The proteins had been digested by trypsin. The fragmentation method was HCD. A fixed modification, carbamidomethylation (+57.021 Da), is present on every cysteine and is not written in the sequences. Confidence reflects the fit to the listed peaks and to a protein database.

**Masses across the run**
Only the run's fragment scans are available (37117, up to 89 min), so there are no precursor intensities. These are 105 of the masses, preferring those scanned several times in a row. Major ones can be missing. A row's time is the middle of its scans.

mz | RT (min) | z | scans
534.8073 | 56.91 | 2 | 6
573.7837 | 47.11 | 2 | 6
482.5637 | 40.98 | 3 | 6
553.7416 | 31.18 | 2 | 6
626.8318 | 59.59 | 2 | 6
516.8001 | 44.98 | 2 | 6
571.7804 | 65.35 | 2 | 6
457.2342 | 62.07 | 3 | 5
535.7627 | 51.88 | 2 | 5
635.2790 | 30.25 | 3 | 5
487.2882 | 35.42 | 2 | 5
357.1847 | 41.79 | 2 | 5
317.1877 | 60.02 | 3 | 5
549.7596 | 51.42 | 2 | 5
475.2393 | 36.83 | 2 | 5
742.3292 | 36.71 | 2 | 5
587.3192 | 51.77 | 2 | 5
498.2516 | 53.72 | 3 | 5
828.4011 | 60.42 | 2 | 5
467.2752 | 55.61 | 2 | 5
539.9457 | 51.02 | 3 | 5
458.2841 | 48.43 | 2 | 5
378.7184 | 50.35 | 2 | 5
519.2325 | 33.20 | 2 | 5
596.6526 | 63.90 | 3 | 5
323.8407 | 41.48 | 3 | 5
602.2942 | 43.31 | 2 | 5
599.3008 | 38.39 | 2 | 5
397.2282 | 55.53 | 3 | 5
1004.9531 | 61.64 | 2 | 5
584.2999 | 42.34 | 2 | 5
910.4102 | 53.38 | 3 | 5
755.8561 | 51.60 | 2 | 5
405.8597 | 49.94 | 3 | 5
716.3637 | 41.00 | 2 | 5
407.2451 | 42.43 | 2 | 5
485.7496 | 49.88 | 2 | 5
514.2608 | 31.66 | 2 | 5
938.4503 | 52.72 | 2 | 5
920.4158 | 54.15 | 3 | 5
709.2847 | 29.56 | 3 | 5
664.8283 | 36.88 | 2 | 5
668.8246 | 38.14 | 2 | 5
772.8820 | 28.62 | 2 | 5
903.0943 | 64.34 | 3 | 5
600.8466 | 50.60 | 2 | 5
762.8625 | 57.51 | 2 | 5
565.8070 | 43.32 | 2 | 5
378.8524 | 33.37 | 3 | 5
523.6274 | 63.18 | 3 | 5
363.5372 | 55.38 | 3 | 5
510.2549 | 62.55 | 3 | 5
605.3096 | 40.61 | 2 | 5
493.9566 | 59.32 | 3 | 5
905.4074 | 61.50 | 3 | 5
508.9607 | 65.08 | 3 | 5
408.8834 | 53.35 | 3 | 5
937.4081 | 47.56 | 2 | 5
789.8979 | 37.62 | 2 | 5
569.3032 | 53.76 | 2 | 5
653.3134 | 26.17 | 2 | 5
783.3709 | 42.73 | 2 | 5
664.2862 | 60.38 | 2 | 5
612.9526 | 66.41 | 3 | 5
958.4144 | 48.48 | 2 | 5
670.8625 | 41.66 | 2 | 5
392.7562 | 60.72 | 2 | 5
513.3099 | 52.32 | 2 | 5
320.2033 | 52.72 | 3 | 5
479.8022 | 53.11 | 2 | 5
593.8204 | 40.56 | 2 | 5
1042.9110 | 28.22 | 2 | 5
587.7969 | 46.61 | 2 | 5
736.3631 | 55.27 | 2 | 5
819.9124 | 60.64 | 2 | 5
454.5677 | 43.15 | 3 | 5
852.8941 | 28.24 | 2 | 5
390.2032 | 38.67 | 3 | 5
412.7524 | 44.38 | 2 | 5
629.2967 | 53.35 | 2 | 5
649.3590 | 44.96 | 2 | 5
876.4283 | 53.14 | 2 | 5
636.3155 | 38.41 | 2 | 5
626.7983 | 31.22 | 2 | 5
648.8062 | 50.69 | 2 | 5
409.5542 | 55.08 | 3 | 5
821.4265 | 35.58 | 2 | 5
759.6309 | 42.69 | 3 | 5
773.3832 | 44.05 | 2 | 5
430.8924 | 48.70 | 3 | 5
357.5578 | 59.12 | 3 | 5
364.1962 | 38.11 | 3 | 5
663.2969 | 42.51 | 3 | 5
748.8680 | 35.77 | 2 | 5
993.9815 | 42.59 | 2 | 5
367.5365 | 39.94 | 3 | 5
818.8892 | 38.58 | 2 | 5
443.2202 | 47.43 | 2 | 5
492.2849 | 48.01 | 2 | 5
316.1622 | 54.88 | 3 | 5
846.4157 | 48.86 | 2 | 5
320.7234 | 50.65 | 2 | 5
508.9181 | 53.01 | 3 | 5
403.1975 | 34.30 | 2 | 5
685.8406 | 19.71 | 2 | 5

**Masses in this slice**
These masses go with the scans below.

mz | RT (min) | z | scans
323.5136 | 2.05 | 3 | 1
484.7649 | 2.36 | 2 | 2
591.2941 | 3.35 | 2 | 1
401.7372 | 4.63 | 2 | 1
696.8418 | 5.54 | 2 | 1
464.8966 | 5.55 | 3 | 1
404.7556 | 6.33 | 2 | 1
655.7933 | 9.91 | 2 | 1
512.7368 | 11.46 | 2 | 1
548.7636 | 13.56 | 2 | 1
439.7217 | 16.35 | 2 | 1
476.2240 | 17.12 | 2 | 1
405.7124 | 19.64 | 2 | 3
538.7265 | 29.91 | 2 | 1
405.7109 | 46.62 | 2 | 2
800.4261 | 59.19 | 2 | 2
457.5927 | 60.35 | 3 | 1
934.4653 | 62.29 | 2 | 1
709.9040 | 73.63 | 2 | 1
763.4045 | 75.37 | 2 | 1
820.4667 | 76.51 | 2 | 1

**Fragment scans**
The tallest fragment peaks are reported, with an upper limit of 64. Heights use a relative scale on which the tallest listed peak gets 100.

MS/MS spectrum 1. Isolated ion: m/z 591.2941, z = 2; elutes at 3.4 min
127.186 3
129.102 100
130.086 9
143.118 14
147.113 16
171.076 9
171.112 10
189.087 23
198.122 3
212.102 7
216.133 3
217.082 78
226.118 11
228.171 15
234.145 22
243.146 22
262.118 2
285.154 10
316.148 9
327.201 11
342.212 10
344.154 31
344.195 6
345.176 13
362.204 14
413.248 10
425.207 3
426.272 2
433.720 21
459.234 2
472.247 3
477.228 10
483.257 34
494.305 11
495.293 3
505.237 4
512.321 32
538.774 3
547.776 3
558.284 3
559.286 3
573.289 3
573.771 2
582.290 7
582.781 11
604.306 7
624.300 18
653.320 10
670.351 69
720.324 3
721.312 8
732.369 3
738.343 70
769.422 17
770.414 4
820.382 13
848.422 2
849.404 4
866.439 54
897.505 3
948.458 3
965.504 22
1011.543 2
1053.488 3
What it could be:
- SEVKNFDQSK [0.99]
Ion assignments: 129.102 [y1-H2O] | 130.086 [y1-NH3] | 147.113 [y1] | 189.087 [a2] | 216.133 [y2-H2O] | 217.082 [b2] | 228.171 [VK internal] | 234.145 [y2] | 243.146 [KN internal] | 262.118 [NF internal] | 316.148 [b3] | 342.212 [VKN internal] | 344.195 [y3-H2O] | 345.176 [y3-NH3] | 362.204 [y3] | 425.207 [y7-NH3++] | 433.720 [y7++] | 477.228 [y4] | 483.257 [y8++] | 505.237 [KNFD internal] | 538.774 [y9-H2O++] | 547.776 [y9++] | 558.284 [b5] | 582.290 [precursor-H2O++] | 582.781 [precursor-NH3++] | 624.300 [y5] | 720.324 [y6-H2O] | 721.312 [y6-NH3] | 738.343 [y6] | 820.382 [b7] | 848.422 [y7-H2O] | 849.404 [y7-NH3] | 866.439 [y7] | 965.504 [y8]

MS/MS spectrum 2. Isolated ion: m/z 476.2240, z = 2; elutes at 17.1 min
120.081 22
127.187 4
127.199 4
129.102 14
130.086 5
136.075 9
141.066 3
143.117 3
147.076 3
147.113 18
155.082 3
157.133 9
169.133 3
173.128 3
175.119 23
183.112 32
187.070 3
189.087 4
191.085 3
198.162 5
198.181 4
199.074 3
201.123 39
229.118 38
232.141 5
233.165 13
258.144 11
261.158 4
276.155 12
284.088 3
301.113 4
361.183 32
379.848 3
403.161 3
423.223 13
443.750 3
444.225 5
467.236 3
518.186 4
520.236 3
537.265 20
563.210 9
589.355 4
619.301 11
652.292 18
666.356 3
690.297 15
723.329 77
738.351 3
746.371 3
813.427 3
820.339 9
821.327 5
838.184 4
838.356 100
What it could be:
- LDADNFEK [0.99]
Ion assignments: 120.081 [immonium F] | 129.102 [y1-H2O] | 130.086 [y1-NH3] | 147.113 [y1] | 187.070 [DA internal] | 201.123 [a2] | 229.118 [b2] | 258.144 [y2-H2O] | 276.155 [y2] | 301.113 [ADN internal] | 423.223 [y3] | 520.236 [y4-NH3] | 537.265 [y4] | 652.292 [y5] | 723.329 [y6] | 820.339 [y7-H2O] | 821.327 [y7-NH3] | 838.356 [y7]

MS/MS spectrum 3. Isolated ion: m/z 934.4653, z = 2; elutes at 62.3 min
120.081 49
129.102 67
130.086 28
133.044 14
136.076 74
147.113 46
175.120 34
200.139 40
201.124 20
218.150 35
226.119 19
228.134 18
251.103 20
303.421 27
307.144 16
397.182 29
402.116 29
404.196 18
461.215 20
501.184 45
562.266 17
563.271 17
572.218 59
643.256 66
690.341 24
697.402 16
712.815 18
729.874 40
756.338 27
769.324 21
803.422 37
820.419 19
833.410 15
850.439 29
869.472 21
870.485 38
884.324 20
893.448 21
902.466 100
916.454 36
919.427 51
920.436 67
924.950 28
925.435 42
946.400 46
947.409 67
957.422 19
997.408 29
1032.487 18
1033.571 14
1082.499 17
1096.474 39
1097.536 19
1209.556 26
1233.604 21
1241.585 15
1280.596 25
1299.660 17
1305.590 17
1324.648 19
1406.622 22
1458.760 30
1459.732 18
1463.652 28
What it could be:
- TGYSPQDDTTLELLDAK picked at isotope +1 [0.50]
Ion assignments: 129.102 [y1-H2O] | 130.086 [y1-NH3] | 136.076 [immonium Y] | 147.113 [y1] | 200.139 [y2-H2O] | 201.124 [y2-NH3] | 218.150 [y2] | 729.874 [y13++] | 924.950 [precursor-H2O++] | 925.435 [precursor-NH3++] | 1233.604 [y11] | 1458.760 [y13]

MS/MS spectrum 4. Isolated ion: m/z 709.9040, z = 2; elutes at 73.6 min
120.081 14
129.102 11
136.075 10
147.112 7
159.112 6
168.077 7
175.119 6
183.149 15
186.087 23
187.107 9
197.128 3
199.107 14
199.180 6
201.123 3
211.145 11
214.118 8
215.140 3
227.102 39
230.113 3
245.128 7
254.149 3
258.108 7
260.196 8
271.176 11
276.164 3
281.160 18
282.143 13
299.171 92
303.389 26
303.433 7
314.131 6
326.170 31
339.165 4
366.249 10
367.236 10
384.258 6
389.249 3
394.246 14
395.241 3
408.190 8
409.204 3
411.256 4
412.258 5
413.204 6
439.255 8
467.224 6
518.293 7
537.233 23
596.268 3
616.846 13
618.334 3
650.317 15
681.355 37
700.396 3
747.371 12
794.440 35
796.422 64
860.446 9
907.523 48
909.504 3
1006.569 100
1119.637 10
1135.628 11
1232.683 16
What it could be:
- VSPEVLLYELTR [0.90]
Ion assignments: 136.075 [immonium Y] | 159.112 [a2] | 175.119 [y1] | 187.107 [b2] | 276.164 [y2] | 314.131 [SPE internal] | 326.170 [PEV internal] | 389.249 [y3] | 413.204 [b4] | 439.255 [PEVL internal] | 518.293 [y4] | 616.846 [y10++] | 681.355 [y5] | 794.440 [y6] | 907.523 [y7] | 1135.628 [y9] | 1232.683 [y10]
Another precursor seems to contribute: QGLIPIPFYEIK, charge 2, m/z 709.41; its peaks: 147.112 [y1] | 186.087 [b2] | 260.196 [y2] | 299.171 [b3] | 412.258 [b4] | 796.422 [y6] | 909.504 [y7] | 1119.637 [y9]

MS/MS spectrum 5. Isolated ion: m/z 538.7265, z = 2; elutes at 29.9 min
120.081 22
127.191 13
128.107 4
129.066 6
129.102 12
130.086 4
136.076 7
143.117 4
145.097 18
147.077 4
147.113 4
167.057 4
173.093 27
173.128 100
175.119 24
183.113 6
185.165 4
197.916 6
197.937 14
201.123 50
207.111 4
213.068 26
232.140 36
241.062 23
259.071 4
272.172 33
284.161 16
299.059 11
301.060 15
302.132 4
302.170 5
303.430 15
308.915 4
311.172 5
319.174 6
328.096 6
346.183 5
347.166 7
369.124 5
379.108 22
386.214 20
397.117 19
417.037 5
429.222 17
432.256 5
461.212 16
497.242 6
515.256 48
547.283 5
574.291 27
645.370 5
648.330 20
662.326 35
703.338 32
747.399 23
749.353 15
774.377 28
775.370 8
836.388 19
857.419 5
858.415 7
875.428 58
What it could be: unidentified

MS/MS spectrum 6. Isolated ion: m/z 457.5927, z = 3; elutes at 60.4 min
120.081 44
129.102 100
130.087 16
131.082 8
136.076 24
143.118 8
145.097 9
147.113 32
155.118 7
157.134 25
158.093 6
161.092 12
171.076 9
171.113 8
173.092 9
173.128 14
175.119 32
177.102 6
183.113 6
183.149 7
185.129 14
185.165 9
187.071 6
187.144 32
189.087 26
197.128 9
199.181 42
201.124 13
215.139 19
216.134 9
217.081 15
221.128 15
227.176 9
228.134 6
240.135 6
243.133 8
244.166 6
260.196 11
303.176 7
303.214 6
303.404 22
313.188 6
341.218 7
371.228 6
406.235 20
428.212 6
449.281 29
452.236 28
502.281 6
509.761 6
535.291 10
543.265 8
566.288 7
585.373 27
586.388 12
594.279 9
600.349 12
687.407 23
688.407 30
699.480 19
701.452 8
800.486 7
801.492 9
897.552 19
What it could be:
- TSEGVPSKPLSLR [0.90]
Ion assignments: 158.093 [y1-NH3] | 161.092 [a2] | 171.076 [b2-H2O] | 175.119 [y1] | 189.087 [b2] | 449.281 [y8++] | 585.373 [y5] | 897.552 [y8]

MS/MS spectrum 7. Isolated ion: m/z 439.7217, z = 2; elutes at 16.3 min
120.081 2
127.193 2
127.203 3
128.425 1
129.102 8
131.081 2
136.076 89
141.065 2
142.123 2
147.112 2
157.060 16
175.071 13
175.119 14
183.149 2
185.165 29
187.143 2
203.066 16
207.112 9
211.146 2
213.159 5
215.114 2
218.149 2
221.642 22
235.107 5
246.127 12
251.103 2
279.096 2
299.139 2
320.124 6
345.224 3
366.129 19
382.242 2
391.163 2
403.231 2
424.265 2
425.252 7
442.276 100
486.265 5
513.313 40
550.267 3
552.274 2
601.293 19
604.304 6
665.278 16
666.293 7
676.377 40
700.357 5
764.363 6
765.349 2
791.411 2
What it could be:
- SDYAPLGR [0.99]
Ion assignments: 136.076 [immonium Y] | 175.071 [a2] | 175.119 [y1] | 183.149 [PL-CO internal] | 203.066 [b2] | 207.112 [YA-CO internal] | 211.146 [PL internal] | 215.114 [y2-NH3] | 221.642 [y4++] | 235.107 [YA internal] | 251.103 [DY-CO internal] | 279.096 [DY internal] | 345.224 [y3] | 366.129 [b3] | 424.265 [y4-H2O] | 425.252 [y4-NH3] | 442.276 [y4] | 513.313 [y5] | 676.377 [y6] | 791.411 [y7]

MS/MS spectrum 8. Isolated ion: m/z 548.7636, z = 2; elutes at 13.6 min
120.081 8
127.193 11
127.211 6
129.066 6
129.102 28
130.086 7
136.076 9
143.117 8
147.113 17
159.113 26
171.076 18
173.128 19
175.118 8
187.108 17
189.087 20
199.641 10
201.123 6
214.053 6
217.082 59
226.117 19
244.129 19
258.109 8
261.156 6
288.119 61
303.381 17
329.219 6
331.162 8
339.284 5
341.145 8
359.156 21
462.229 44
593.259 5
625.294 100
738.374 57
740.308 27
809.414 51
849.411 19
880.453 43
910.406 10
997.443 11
What it could be:
- TDAAIYGTER [0.90]
Ion assignments: 136.076 [immonium Y] | 175.118 [y1] | 189.087 [a2] | 217.082 [b2] | 258.109 [DAA internal] | 288.119 [b3] | 331.162 [a4] | 341.145 [b4-H2O] | 359.156 [b4] | 462.229 [y4] | 625.294 [y5] | 738.374 [y6] | 809.414 [y7] | 880.453 [y8]

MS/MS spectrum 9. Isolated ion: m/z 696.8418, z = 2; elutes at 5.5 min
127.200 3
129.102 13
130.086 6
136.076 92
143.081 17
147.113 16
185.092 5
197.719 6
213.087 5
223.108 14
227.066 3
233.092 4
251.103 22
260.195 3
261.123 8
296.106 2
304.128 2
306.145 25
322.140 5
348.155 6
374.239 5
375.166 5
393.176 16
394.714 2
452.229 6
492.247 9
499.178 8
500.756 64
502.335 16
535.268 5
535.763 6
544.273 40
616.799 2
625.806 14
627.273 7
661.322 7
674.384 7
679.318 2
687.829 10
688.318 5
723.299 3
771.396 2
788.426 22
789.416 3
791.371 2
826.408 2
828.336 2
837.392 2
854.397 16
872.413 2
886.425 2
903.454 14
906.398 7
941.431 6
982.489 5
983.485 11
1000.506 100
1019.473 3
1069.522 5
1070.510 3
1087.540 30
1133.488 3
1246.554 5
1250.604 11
What it could be:
- AAYSPDNGDKNIK [0.99]
Ion assignments: 129.102 [y1-H2O] | 130.086 [y1-NH3] | 136.076 [immonium Y] | 143.081 [b2] | 147.113 [y1] | 185.092 [SP internal] | 213.087 [PD internal] | 223.108 [YS-CO internal] | 233.092 [YS-H2O internal] | 251.103 [YS internal] | 260.195 [y2] | 304.128 [AYS-H2O internal] | 306.145 [b3] | 322.140 [AYS internal] | 348.155 [YSP internal] | 374.239 [y3] | 375.166 [b4-H2O] | 393.176 [b4] | 394.714 [y7++] | 452.229 [y8++] | 492.247 [y9-NH3++] | 499.178 [PDNGD internal] | 500.756 [y9++] | 502.335 [y4] | 535.268 [y10-H2O++] | 535.763 [y10-NH3++] | 544.273 [y10++] | 616.799 [y11-H2O++] | 625.806 [y11++] | 627.273 [PDNGDK internal] | 661.322 [y12++] | 674.384 [y6] | 687.829 [precursor-H2O++] | 771.396 [y7-NH3] | 788.426 [y7] | 886.425 [y8-NH3] | 903.454 [y8] | 982.489 [y9-H2O] | 983.485 [y9-NH3] | 1000.506 [y9] | 1069.522 [y10-H2O] | 1070.510 [y10-NH3] | 1087.540 [y10] | 1133.488 [b11] | 1250.604 [y11]

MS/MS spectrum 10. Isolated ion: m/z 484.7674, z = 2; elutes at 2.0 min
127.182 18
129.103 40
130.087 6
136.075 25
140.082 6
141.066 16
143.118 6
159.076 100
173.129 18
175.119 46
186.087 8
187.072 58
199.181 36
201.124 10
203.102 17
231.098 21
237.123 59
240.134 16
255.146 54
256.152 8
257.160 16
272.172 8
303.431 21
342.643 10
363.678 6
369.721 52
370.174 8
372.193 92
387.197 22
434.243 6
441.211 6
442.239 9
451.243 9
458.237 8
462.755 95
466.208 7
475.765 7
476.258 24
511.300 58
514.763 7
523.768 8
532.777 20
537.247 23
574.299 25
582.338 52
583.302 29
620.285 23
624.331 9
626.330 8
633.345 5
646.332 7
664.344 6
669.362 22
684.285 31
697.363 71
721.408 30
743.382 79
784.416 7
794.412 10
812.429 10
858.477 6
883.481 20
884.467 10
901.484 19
What it could be:
- TERAPAAPR [0.99]
Ion assignments: 175.119 [y1] | 203.102 [a2] | 231.098 [b2] | 240.134 [APA internal] | 255.146 [y2-NH3] | 256.152 [y5++] | 272.172 [y2] | 369.721 [y7++] | 370.174 [b3-NH3] | 387.197 [b3] | 434.243 [y8++] | 441.211 [b4-NH3] | 458.237 [b4] | 475.765 [precursor-H2O++] | 476.258 [precursor-NH3++] | 511.300 [y5] | 582.338 [y6] | 626.330 [b6] | 697.363 [b7] | 721.408 [y7-NH3] | 794.412 [b8]

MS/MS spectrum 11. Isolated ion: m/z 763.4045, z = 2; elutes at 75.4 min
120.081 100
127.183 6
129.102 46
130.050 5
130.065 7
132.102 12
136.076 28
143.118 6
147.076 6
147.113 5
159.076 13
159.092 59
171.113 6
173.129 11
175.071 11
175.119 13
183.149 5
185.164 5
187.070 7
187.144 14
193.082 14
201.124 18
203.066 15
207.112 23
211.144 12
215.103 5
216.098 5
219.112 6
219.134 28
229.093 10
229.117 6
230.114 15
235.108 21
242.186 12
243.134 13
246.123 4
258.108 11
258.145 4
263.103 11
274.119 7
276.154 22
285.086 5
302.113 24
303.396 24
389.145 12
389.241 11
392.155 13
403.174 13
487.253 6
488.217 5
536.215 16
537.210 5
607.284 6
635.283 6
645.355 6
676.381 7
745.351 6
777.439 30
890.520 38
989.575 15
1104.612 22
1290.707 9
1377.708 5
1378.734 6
What it could be:
- FSWDVITSSILKE picked at isotope +1 [0.99]
Ion assignments: 120.081 [immonium F] | 130.050 [y1-H2O] | 147.076 [SS-CO internal] | 159.092 [immonium W] | 173.129 [SI-CO internal] | 175.071 [SS internal] | 201.124 [SI internal] | 207.112 [a2] | 215.103 [DV internal] | 235.108 [b2] | 242.186 [LK internal] | 246.123 [SW-CO internal] | 258.145 [y2-H2O] | 274.119 [SW internal] | 276.154 [y2] | 302.113 [WD internal] | 389.145 [SWD internal] | 389.241 [y3] | 403.174 [b3-H2O] | 488.217 [SWDV internal] | 536.215 [b4] | 607.284 [a5] | 635.283 [b5] | 676.381 [y6] | 777.439 [y7] | 890.520 [y8] | 989.575 [y9] | 1104.612 [y10] | 1290.707 [y11] | 1377.708 [y12]

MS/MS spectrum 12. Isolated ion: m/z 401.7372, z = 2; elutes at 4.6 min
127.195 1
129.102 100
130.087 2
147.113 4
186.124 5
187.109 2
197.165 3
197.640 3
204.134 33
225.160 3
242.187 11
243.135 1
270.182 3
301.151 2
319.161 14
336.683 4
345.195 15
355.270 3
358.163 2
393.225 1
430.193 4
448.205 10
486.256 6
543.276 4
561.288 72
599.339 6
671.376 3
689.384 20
What it could be:
- LKLDEGK [0.50]
- IKIEDGK [0.10]
Ion assignments, assuming the first: 129.102 [y1-H2O] | 130.087 [y1-NH3] | 147.113 [y1] | 186.124 [y2-H2O] | 187.109 [y2-NH3] | 204.134 [y2] | 225.160 [b2-NH3] | 242.187 [b2] | 336.683 [y6-NH3++] | 345.195 [y6++] | 355.270 [b3] | 358.163 [LDE internal] | 393.225 [precursor-NH3++] | 430.193 [y4-H2O] | 448.205 [y4] | 486.256 [KLDE internal] | 543.276 [y5-H2O] | 561.288 [y5] | 599.339 [b5] | 671.376 [y6-H2O] | 689.384 [y6]

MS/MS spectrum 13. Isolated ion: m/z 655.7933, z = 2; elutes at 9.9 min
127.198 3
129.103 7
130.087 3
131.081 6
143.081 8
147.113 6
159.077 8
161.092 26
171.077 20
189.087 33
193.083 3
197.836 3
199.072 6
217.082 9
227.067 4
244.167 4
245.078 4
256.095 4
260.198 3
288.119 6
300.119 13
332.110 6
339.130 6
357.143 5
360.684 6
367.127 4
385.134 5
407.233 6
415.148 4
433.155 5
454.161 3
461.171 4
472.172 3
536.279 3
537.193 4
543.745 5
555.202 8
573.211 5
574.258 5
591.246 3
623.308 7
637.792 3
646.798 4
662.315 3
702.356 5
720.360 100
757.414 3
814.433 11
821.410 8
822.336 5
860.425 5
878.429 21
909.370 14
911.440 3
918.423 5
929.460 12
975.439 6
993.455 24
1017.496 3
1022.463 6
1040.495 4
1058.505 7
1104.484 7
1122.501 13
What it could be:
- TSEDGTPSEM[Oxidation]LK [0.99]
Ion assignments: 129.103 [y1-H2O] | 130.087 [y1-NH3] | 131.081 [GT-CO internal] | 147.113 [y1] | 159.077 [GT internal] | 161.092 [a2] | 171.077 [b2-H2O] | 189.087 [b2] | 199.072 [SE-H2O internal] | 217.082 [SE internal] | 227.067 [ED-H2O internal] | 245.078 [ED internal] | 260.198 [y2] | 300.119 [b3-H2O] | 332.110 [SED internal] | 360.684 [y6++] | 407.233 [y3] | 415.148 [b4-H2O] | 433.155 [b4] | 461.171 [PSEM[Oxidation] internal] | 472.172 [b5-H2O] | 536.279 [y4] | 573.211 [b6-H2O] | 574.258 [PSEM[Oxidation]L internal] | 623.308 [y5] | 702.356 [y6-H2O] | 720.360 [y6] | 757.414 [y7-CH4SO] | 814.433 [y8-CH4SO] | 821.410 [y7] | 860.425 [y8-H2O] | 878.429 [y8] | 929.460 [y9-CH4SO] | 975.439 [y9-H2O] | 993.455 [y9] | 1058.505 [y10-CH4SO] | 1104.484 [y10-H2O] | 1122.501 [y10]

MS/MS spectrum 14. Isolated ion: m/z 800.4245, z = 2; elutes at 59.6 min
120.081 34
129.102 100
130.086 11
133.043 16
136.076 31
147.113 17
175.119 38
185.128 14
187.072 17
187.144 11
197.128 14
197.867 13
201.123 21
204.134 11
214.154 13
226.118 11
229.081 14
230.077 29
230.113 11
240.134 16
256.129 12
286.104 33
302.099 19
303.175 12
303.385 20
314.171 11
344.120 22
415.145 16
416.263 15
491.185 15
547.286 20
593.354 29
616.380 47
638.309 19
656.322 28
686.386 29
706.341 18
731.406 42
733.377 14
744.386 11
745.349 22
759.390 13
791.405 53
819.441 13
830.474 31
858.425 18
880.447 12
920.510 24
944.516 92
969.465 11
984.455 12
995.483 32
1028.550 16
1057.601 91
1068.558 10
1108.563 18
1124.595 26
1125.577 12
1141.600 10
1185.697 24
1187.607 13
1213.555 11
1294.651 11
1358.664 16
What it could be:
- [Acetyl]-ADGEKLNVDSIIQR [0.99]
Ion assignments: 175.119 [y1] | 187.072 [GE internal] | 201.123 [SI internal] | 229.081 [b2] | 286.104 [b3] | 302.099 [DGE internal] | 303.175 [y2] | 415.145 [b4] | 416.263 [y3] | 593.354 [y10++] | 616.380 [y5] | 638.309 [b6-H2O] | 656.322 [b6] | 686.386 [y12++] | 731.406 [y6] | 830.474 [y7] | 944.516 [y8] | 984.455 [b9] | 1057.601 [y9] | 1185.697 [y10]

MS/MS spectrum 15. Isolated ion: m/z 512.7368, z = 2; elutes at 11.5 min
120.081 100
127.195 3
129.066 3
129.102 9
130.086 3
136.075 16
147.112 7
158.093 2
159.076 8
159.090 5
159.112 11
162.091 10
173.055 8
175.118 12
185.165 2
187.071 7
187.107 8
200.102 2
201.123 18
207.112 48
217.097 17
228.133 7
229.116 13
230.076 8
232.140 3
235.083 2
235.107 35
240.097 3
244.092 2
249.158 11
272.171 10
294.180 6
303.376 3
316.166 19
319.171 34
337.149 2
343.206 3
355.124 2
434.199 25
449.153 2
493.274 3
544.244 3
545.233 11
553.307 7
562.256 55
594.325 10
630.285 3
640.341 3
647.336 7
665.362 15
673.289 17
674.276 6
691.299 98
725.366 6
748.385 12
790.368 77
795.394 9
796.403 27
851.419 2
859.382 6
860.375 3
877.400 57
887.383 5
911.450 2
What it could be:
- FSVEQDSGR [0.99]
Ion assignments: 120.081 [immonium F] | 158.093 [y1-NH3] | 159.112 [SV-CO internal] | 175.118 [y1] | 187.107 [SV internal] | 201.123 [VE-CO internal] | 207.112 [a2] | 217.097 [b2-H2O] | 229.116 [VE internal] | 232.140 [y2] | 235.107 [b2] | 244.092 [QD internal] | 316.166 [b3-H2O] | 319.171 [y3] | 337.149 [y6-H2O++] | 434.199 [y4] | 544.244 [y5-H2O] | 545.233 [y5-NH3] | 562.256 [y5] | 673.289 [y6-H2O] | 674.276 [y6-NH3] | 691.299 [y6] | 790.368 [y7] | 859.382 [y8-H2O] | 860.375 [y8-NH3] | 877.400 [y8]

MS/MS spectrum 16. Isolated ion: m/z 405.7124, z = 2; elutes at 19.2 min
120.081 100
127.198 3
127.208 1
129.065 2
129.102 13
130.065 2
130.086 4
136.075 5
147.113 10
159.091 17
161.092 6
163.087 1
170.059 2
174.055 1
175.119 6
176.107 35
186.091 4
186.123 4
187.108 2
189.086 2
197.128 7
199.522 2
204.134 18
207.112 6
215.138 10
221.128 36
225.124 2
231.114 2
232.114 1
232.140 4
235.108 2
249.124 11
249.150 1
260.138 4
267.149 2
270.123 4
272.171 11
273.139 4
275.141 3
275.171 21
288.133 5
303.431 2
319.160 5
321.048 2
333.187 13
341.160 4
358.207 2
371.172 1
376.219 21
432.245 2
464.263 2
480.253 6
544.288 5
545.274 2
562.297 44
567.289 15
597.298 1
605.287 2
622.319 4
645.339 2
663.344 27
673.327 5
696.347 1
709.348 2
What it could be:
- FTWTAGK [0.99]
Ion assignments: 120.081 [immonium F] | 129.065 [AG internal] | 129.102 [y1-H2O] | 130.086 [y1-NH3] | 147.113 [y1] | 159.091 [immonium W] | 186.123 [y2-H2O] | 187.108 [y2-NH3] | 204.134 [y2] | 221.128 [a2] | 231.114 [b2-H2O] | 249.124 [b2] | 260.138 [TW-CO internal] | 270.123 [TW-H2O internal] | 273.139 [y5-NH3++] | 275.171 [y3] | 288.133 [TW internal] | 358.207 [y4-H2O] | 376.219 [y4] | 544.288 [y5-H2O] | 545.274 [y5-NH3] | 562.297 [y5] | 645.339 [y6-H2O] | 663.344 [y6]

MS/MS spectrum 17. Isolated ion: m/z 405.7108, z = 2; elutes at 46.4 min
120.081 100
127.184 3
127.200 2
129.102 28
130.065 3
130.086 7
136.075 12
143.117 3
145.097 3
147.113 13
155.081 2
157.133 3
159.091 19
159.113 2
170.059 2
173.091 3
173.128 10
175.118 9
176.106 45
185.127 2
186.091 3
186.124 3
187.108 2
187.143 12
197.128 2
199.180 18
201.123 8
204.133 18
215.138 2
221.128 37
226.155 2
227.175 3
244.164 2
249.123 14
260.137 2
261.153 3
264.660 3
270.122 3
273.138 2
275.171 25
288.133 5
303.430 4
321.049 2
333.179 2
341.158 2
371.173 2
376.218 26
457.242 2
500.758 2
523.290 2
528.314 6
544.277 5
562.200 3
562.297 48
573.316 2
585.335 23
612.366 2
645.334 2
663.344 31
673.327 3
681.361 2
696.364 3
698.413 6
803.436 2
Same precursor as scan 16, but 27 min later. The peaks in common include that scan's b2, y1, y2, y3, y4, y5 and y6.
What it could be:
- FTWTAGK [0.99]
Ion assignments: 120.081 [immonium F] | 129.102 [y1-H2O] | 130.086 [y1-NH3] | 145.097 [TA-CO internal] | 147.113 [y1] | 155.081 [TA-H2O internal] | 159.091 [immonium W] | 173.091 [TA internal] | 186.124 [y2-H2O] | 187.108 [y2-NH3] | 204.133 [y2] | 221.128 [a2] | 249.123 [b2] | 260.137 [TW-CO internal] | 270.122 [TW-H2O internal] | 273.138 [y5-NH3++] | 275.171 [y3] | 288.133 [TW internal] | 376.218 [y4] | 562.297 [y5] | 645.334 [y6-H2O] | 663.344 [y6]

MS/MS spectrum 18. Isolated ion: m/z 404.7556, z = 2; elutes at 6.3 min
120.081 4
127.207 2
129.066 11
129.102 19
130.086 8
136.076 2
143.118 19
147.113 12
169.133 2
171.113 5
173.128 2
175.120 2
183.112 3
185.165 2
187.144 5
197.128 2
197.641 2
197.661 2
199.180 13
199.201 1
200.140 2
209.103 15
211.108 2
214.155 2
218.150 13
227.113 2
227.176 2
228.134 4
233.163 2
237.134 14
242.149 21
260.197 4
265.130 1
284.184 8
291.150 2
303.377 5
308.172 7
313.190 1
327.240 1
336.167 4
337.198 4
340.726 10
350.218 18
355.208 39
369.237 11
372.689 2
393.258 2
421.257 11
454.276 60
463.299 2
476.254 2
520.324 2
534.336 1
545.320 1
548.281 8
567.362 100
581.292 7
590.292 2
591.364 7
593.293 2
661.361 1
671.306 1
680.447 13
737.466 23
What it could be:
- AGIIVHAK [0.99]
Ion assignments: 129.066 [b2] | 129.102 [y1-H2O] | 130.086 [y1-NH3] | 143.118 [GI-CO internal] | 147.113 [y1] | 171.113 [GI internal] | 199.180 [II-CO internal] | 200.140 [y2-H2O] | 209.103 [HA internal] | 214.155 [a3] | 218.150 [y2] | 227.176 [II internal] | 237.134 [VH internal] | 242.149 [b3] | 284.184 [y5++] | 308.172 [VHA internal] | 337.198 [y3-H2O] | 340.726 [y6++] | 350.218 [IVH internal] | 355.208 [y3] | 369.237 [y7++] | 421.257 [IVHA internal] | 454.276 [y4] | 463.299 [IIVH internal] | 567.362 [y5] | 591.364 [b6] | 680.447 [y6] | 737.466 [y7]

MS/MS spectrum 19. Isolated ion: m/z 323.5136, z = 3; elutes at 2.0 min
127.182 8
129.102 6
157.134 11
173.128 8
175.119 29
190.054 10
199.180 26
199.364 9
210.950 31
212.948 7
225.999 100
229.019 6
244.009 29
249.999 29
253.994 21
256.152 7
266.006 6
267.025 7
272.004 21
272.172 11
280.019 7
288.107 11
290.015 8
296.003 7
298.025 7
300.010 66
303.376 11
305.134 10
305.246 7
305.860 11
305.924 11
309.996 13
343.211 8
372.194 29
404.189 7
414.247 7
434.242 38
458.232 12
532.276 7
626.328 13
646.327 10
The same neutral mass as scan 10, at another charge and at about the same time. The peaks in common include that scan's b4, b6, y1, y2, y5++ and y8++.
What it could be:
- TERAPAAPR [0.99]
Ion assignments: 175.119 [y1] | 256.152 [y5++] | 272.172 [y2] | 343.211 [y3] | 414.247 [y4] | 434.242 [y8++] | 458.232 [b4] | 626.328 [b6]

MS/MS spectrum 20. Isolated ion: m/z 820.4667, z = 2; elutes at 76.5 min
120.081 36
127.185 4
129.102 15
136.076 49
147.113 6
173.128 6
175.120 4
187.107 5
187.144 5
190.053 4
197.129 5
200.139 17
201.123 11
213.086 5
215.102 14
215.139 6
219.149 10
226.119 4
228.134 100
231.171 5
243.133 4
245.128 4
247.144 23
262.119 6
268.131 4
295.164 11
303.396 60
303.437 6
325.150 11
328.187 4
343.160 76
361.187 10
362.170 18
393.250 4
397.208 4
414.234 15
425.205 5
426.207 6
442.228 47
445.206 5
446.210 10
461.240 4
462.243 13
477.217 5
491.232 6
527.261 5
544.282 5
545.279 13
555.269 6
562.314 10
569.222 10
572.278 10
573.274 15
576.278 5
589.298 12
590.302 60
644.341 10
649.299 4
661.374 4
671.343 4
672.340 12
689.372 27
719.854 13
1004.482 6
What it could be: unassigned

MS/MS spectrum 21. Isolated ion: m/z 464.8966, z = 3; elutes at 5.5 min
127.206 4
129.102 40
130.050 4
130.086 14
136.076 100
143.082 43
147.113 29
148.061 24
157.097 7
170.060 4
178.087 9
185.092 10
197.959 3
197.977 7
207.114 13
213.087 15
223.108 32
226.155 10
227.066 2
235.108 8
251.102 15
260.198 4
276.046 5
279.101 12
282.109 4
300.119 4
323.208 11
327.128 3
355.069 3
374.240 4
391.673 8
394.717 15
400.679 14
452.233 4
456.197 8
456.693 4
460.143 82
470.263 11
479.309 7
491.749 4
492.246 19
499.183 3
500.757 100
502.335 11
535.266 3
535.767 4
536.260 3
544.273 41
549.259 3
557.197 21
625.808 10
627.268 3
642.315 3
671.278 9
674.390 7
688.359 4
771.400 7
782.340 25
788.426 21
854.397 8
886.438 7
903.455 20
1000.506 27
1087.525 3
Same neutral mass as scan 9, at another charge and at about the same time. Shared peaks include that scan's y7, y7++, y8, y8++, y9, y9++, y10++ and y11++.
What it could be:
- AAYSPDNGDKNIK [0.99]
Ion assignments: 129.102 [y1-H2O] | 130.086 [y1-NH3] | 136.076 [immonium Y] | 143.082 [b2] | 147.113 [y1] | 157.097 [SP-CO internal] | 185.092 [SP internal] | 207.114 [AY-CO internal] | 213.087 [PD internal] | 223.108 [YS-CO internal] | 235.108 [AY internal] | 251.102 [YS internal] | 260.198 [y2] | 282.109 [SPD-H2O internal] | 300.119 [SPD internal] | 327.128 [PDN internal] | 374.240 [y3] | 394.717 [y7++] | 452.233 [y8++] | 491.749 [y9-H2O++] | 492.246 [y9-NH3++] | 500.757 [y9++] | 502.335 [y4] | 535.266 [y10-H2O++] | 544.273 [y10++] | 625.808 [y11++] | 674.390 [y6] | 771.400 [y7-NH3] | 788.426 [y7] | 903.455 [y8] | 1000.506 [y9]

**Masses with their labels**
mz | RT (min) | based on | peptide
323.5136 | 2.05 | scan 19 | TERAPAAPR
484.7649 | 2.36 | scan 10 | TERAPAAPR
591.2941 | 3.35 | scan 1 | SEVKNFDQSK
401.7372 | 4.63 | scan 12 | LKLDEGK (uncertain)
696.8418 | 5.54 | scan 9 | AAYSPDNGDKNIK
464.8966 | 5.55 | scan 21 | AAYSPDNGDKNIK
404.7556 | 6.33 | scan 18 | AGIIVHAK
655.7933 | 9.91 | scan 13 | TSEDGTPSEM[Oxidation]LK
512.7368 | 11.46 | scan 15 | FSVEQDSGR
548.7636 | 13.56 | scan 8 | TDAAIYGTER
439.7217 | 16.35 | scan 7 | SDYAPLGR
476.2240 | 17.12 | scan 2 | LDADNFEK
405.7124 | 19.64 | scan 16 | FTWTAGK
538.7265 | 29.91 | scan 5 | unassigned
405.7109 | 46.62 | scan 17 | FTWTAGK
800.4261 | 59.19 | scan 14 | [Acetyl]-ADGEKLNVDSIIQR
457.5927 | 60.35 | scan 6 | TSEGVPSKPLSLR
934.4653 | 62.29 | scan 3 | TGYSPQDDTTLELLDAK picked at isotope +1 (only a guess)
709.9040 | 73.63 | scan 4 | VSPEVLLYELTR
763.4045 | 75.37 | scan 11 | FSWDVITSSILKE picked at isotope +1
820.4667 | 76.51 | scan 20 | unassigned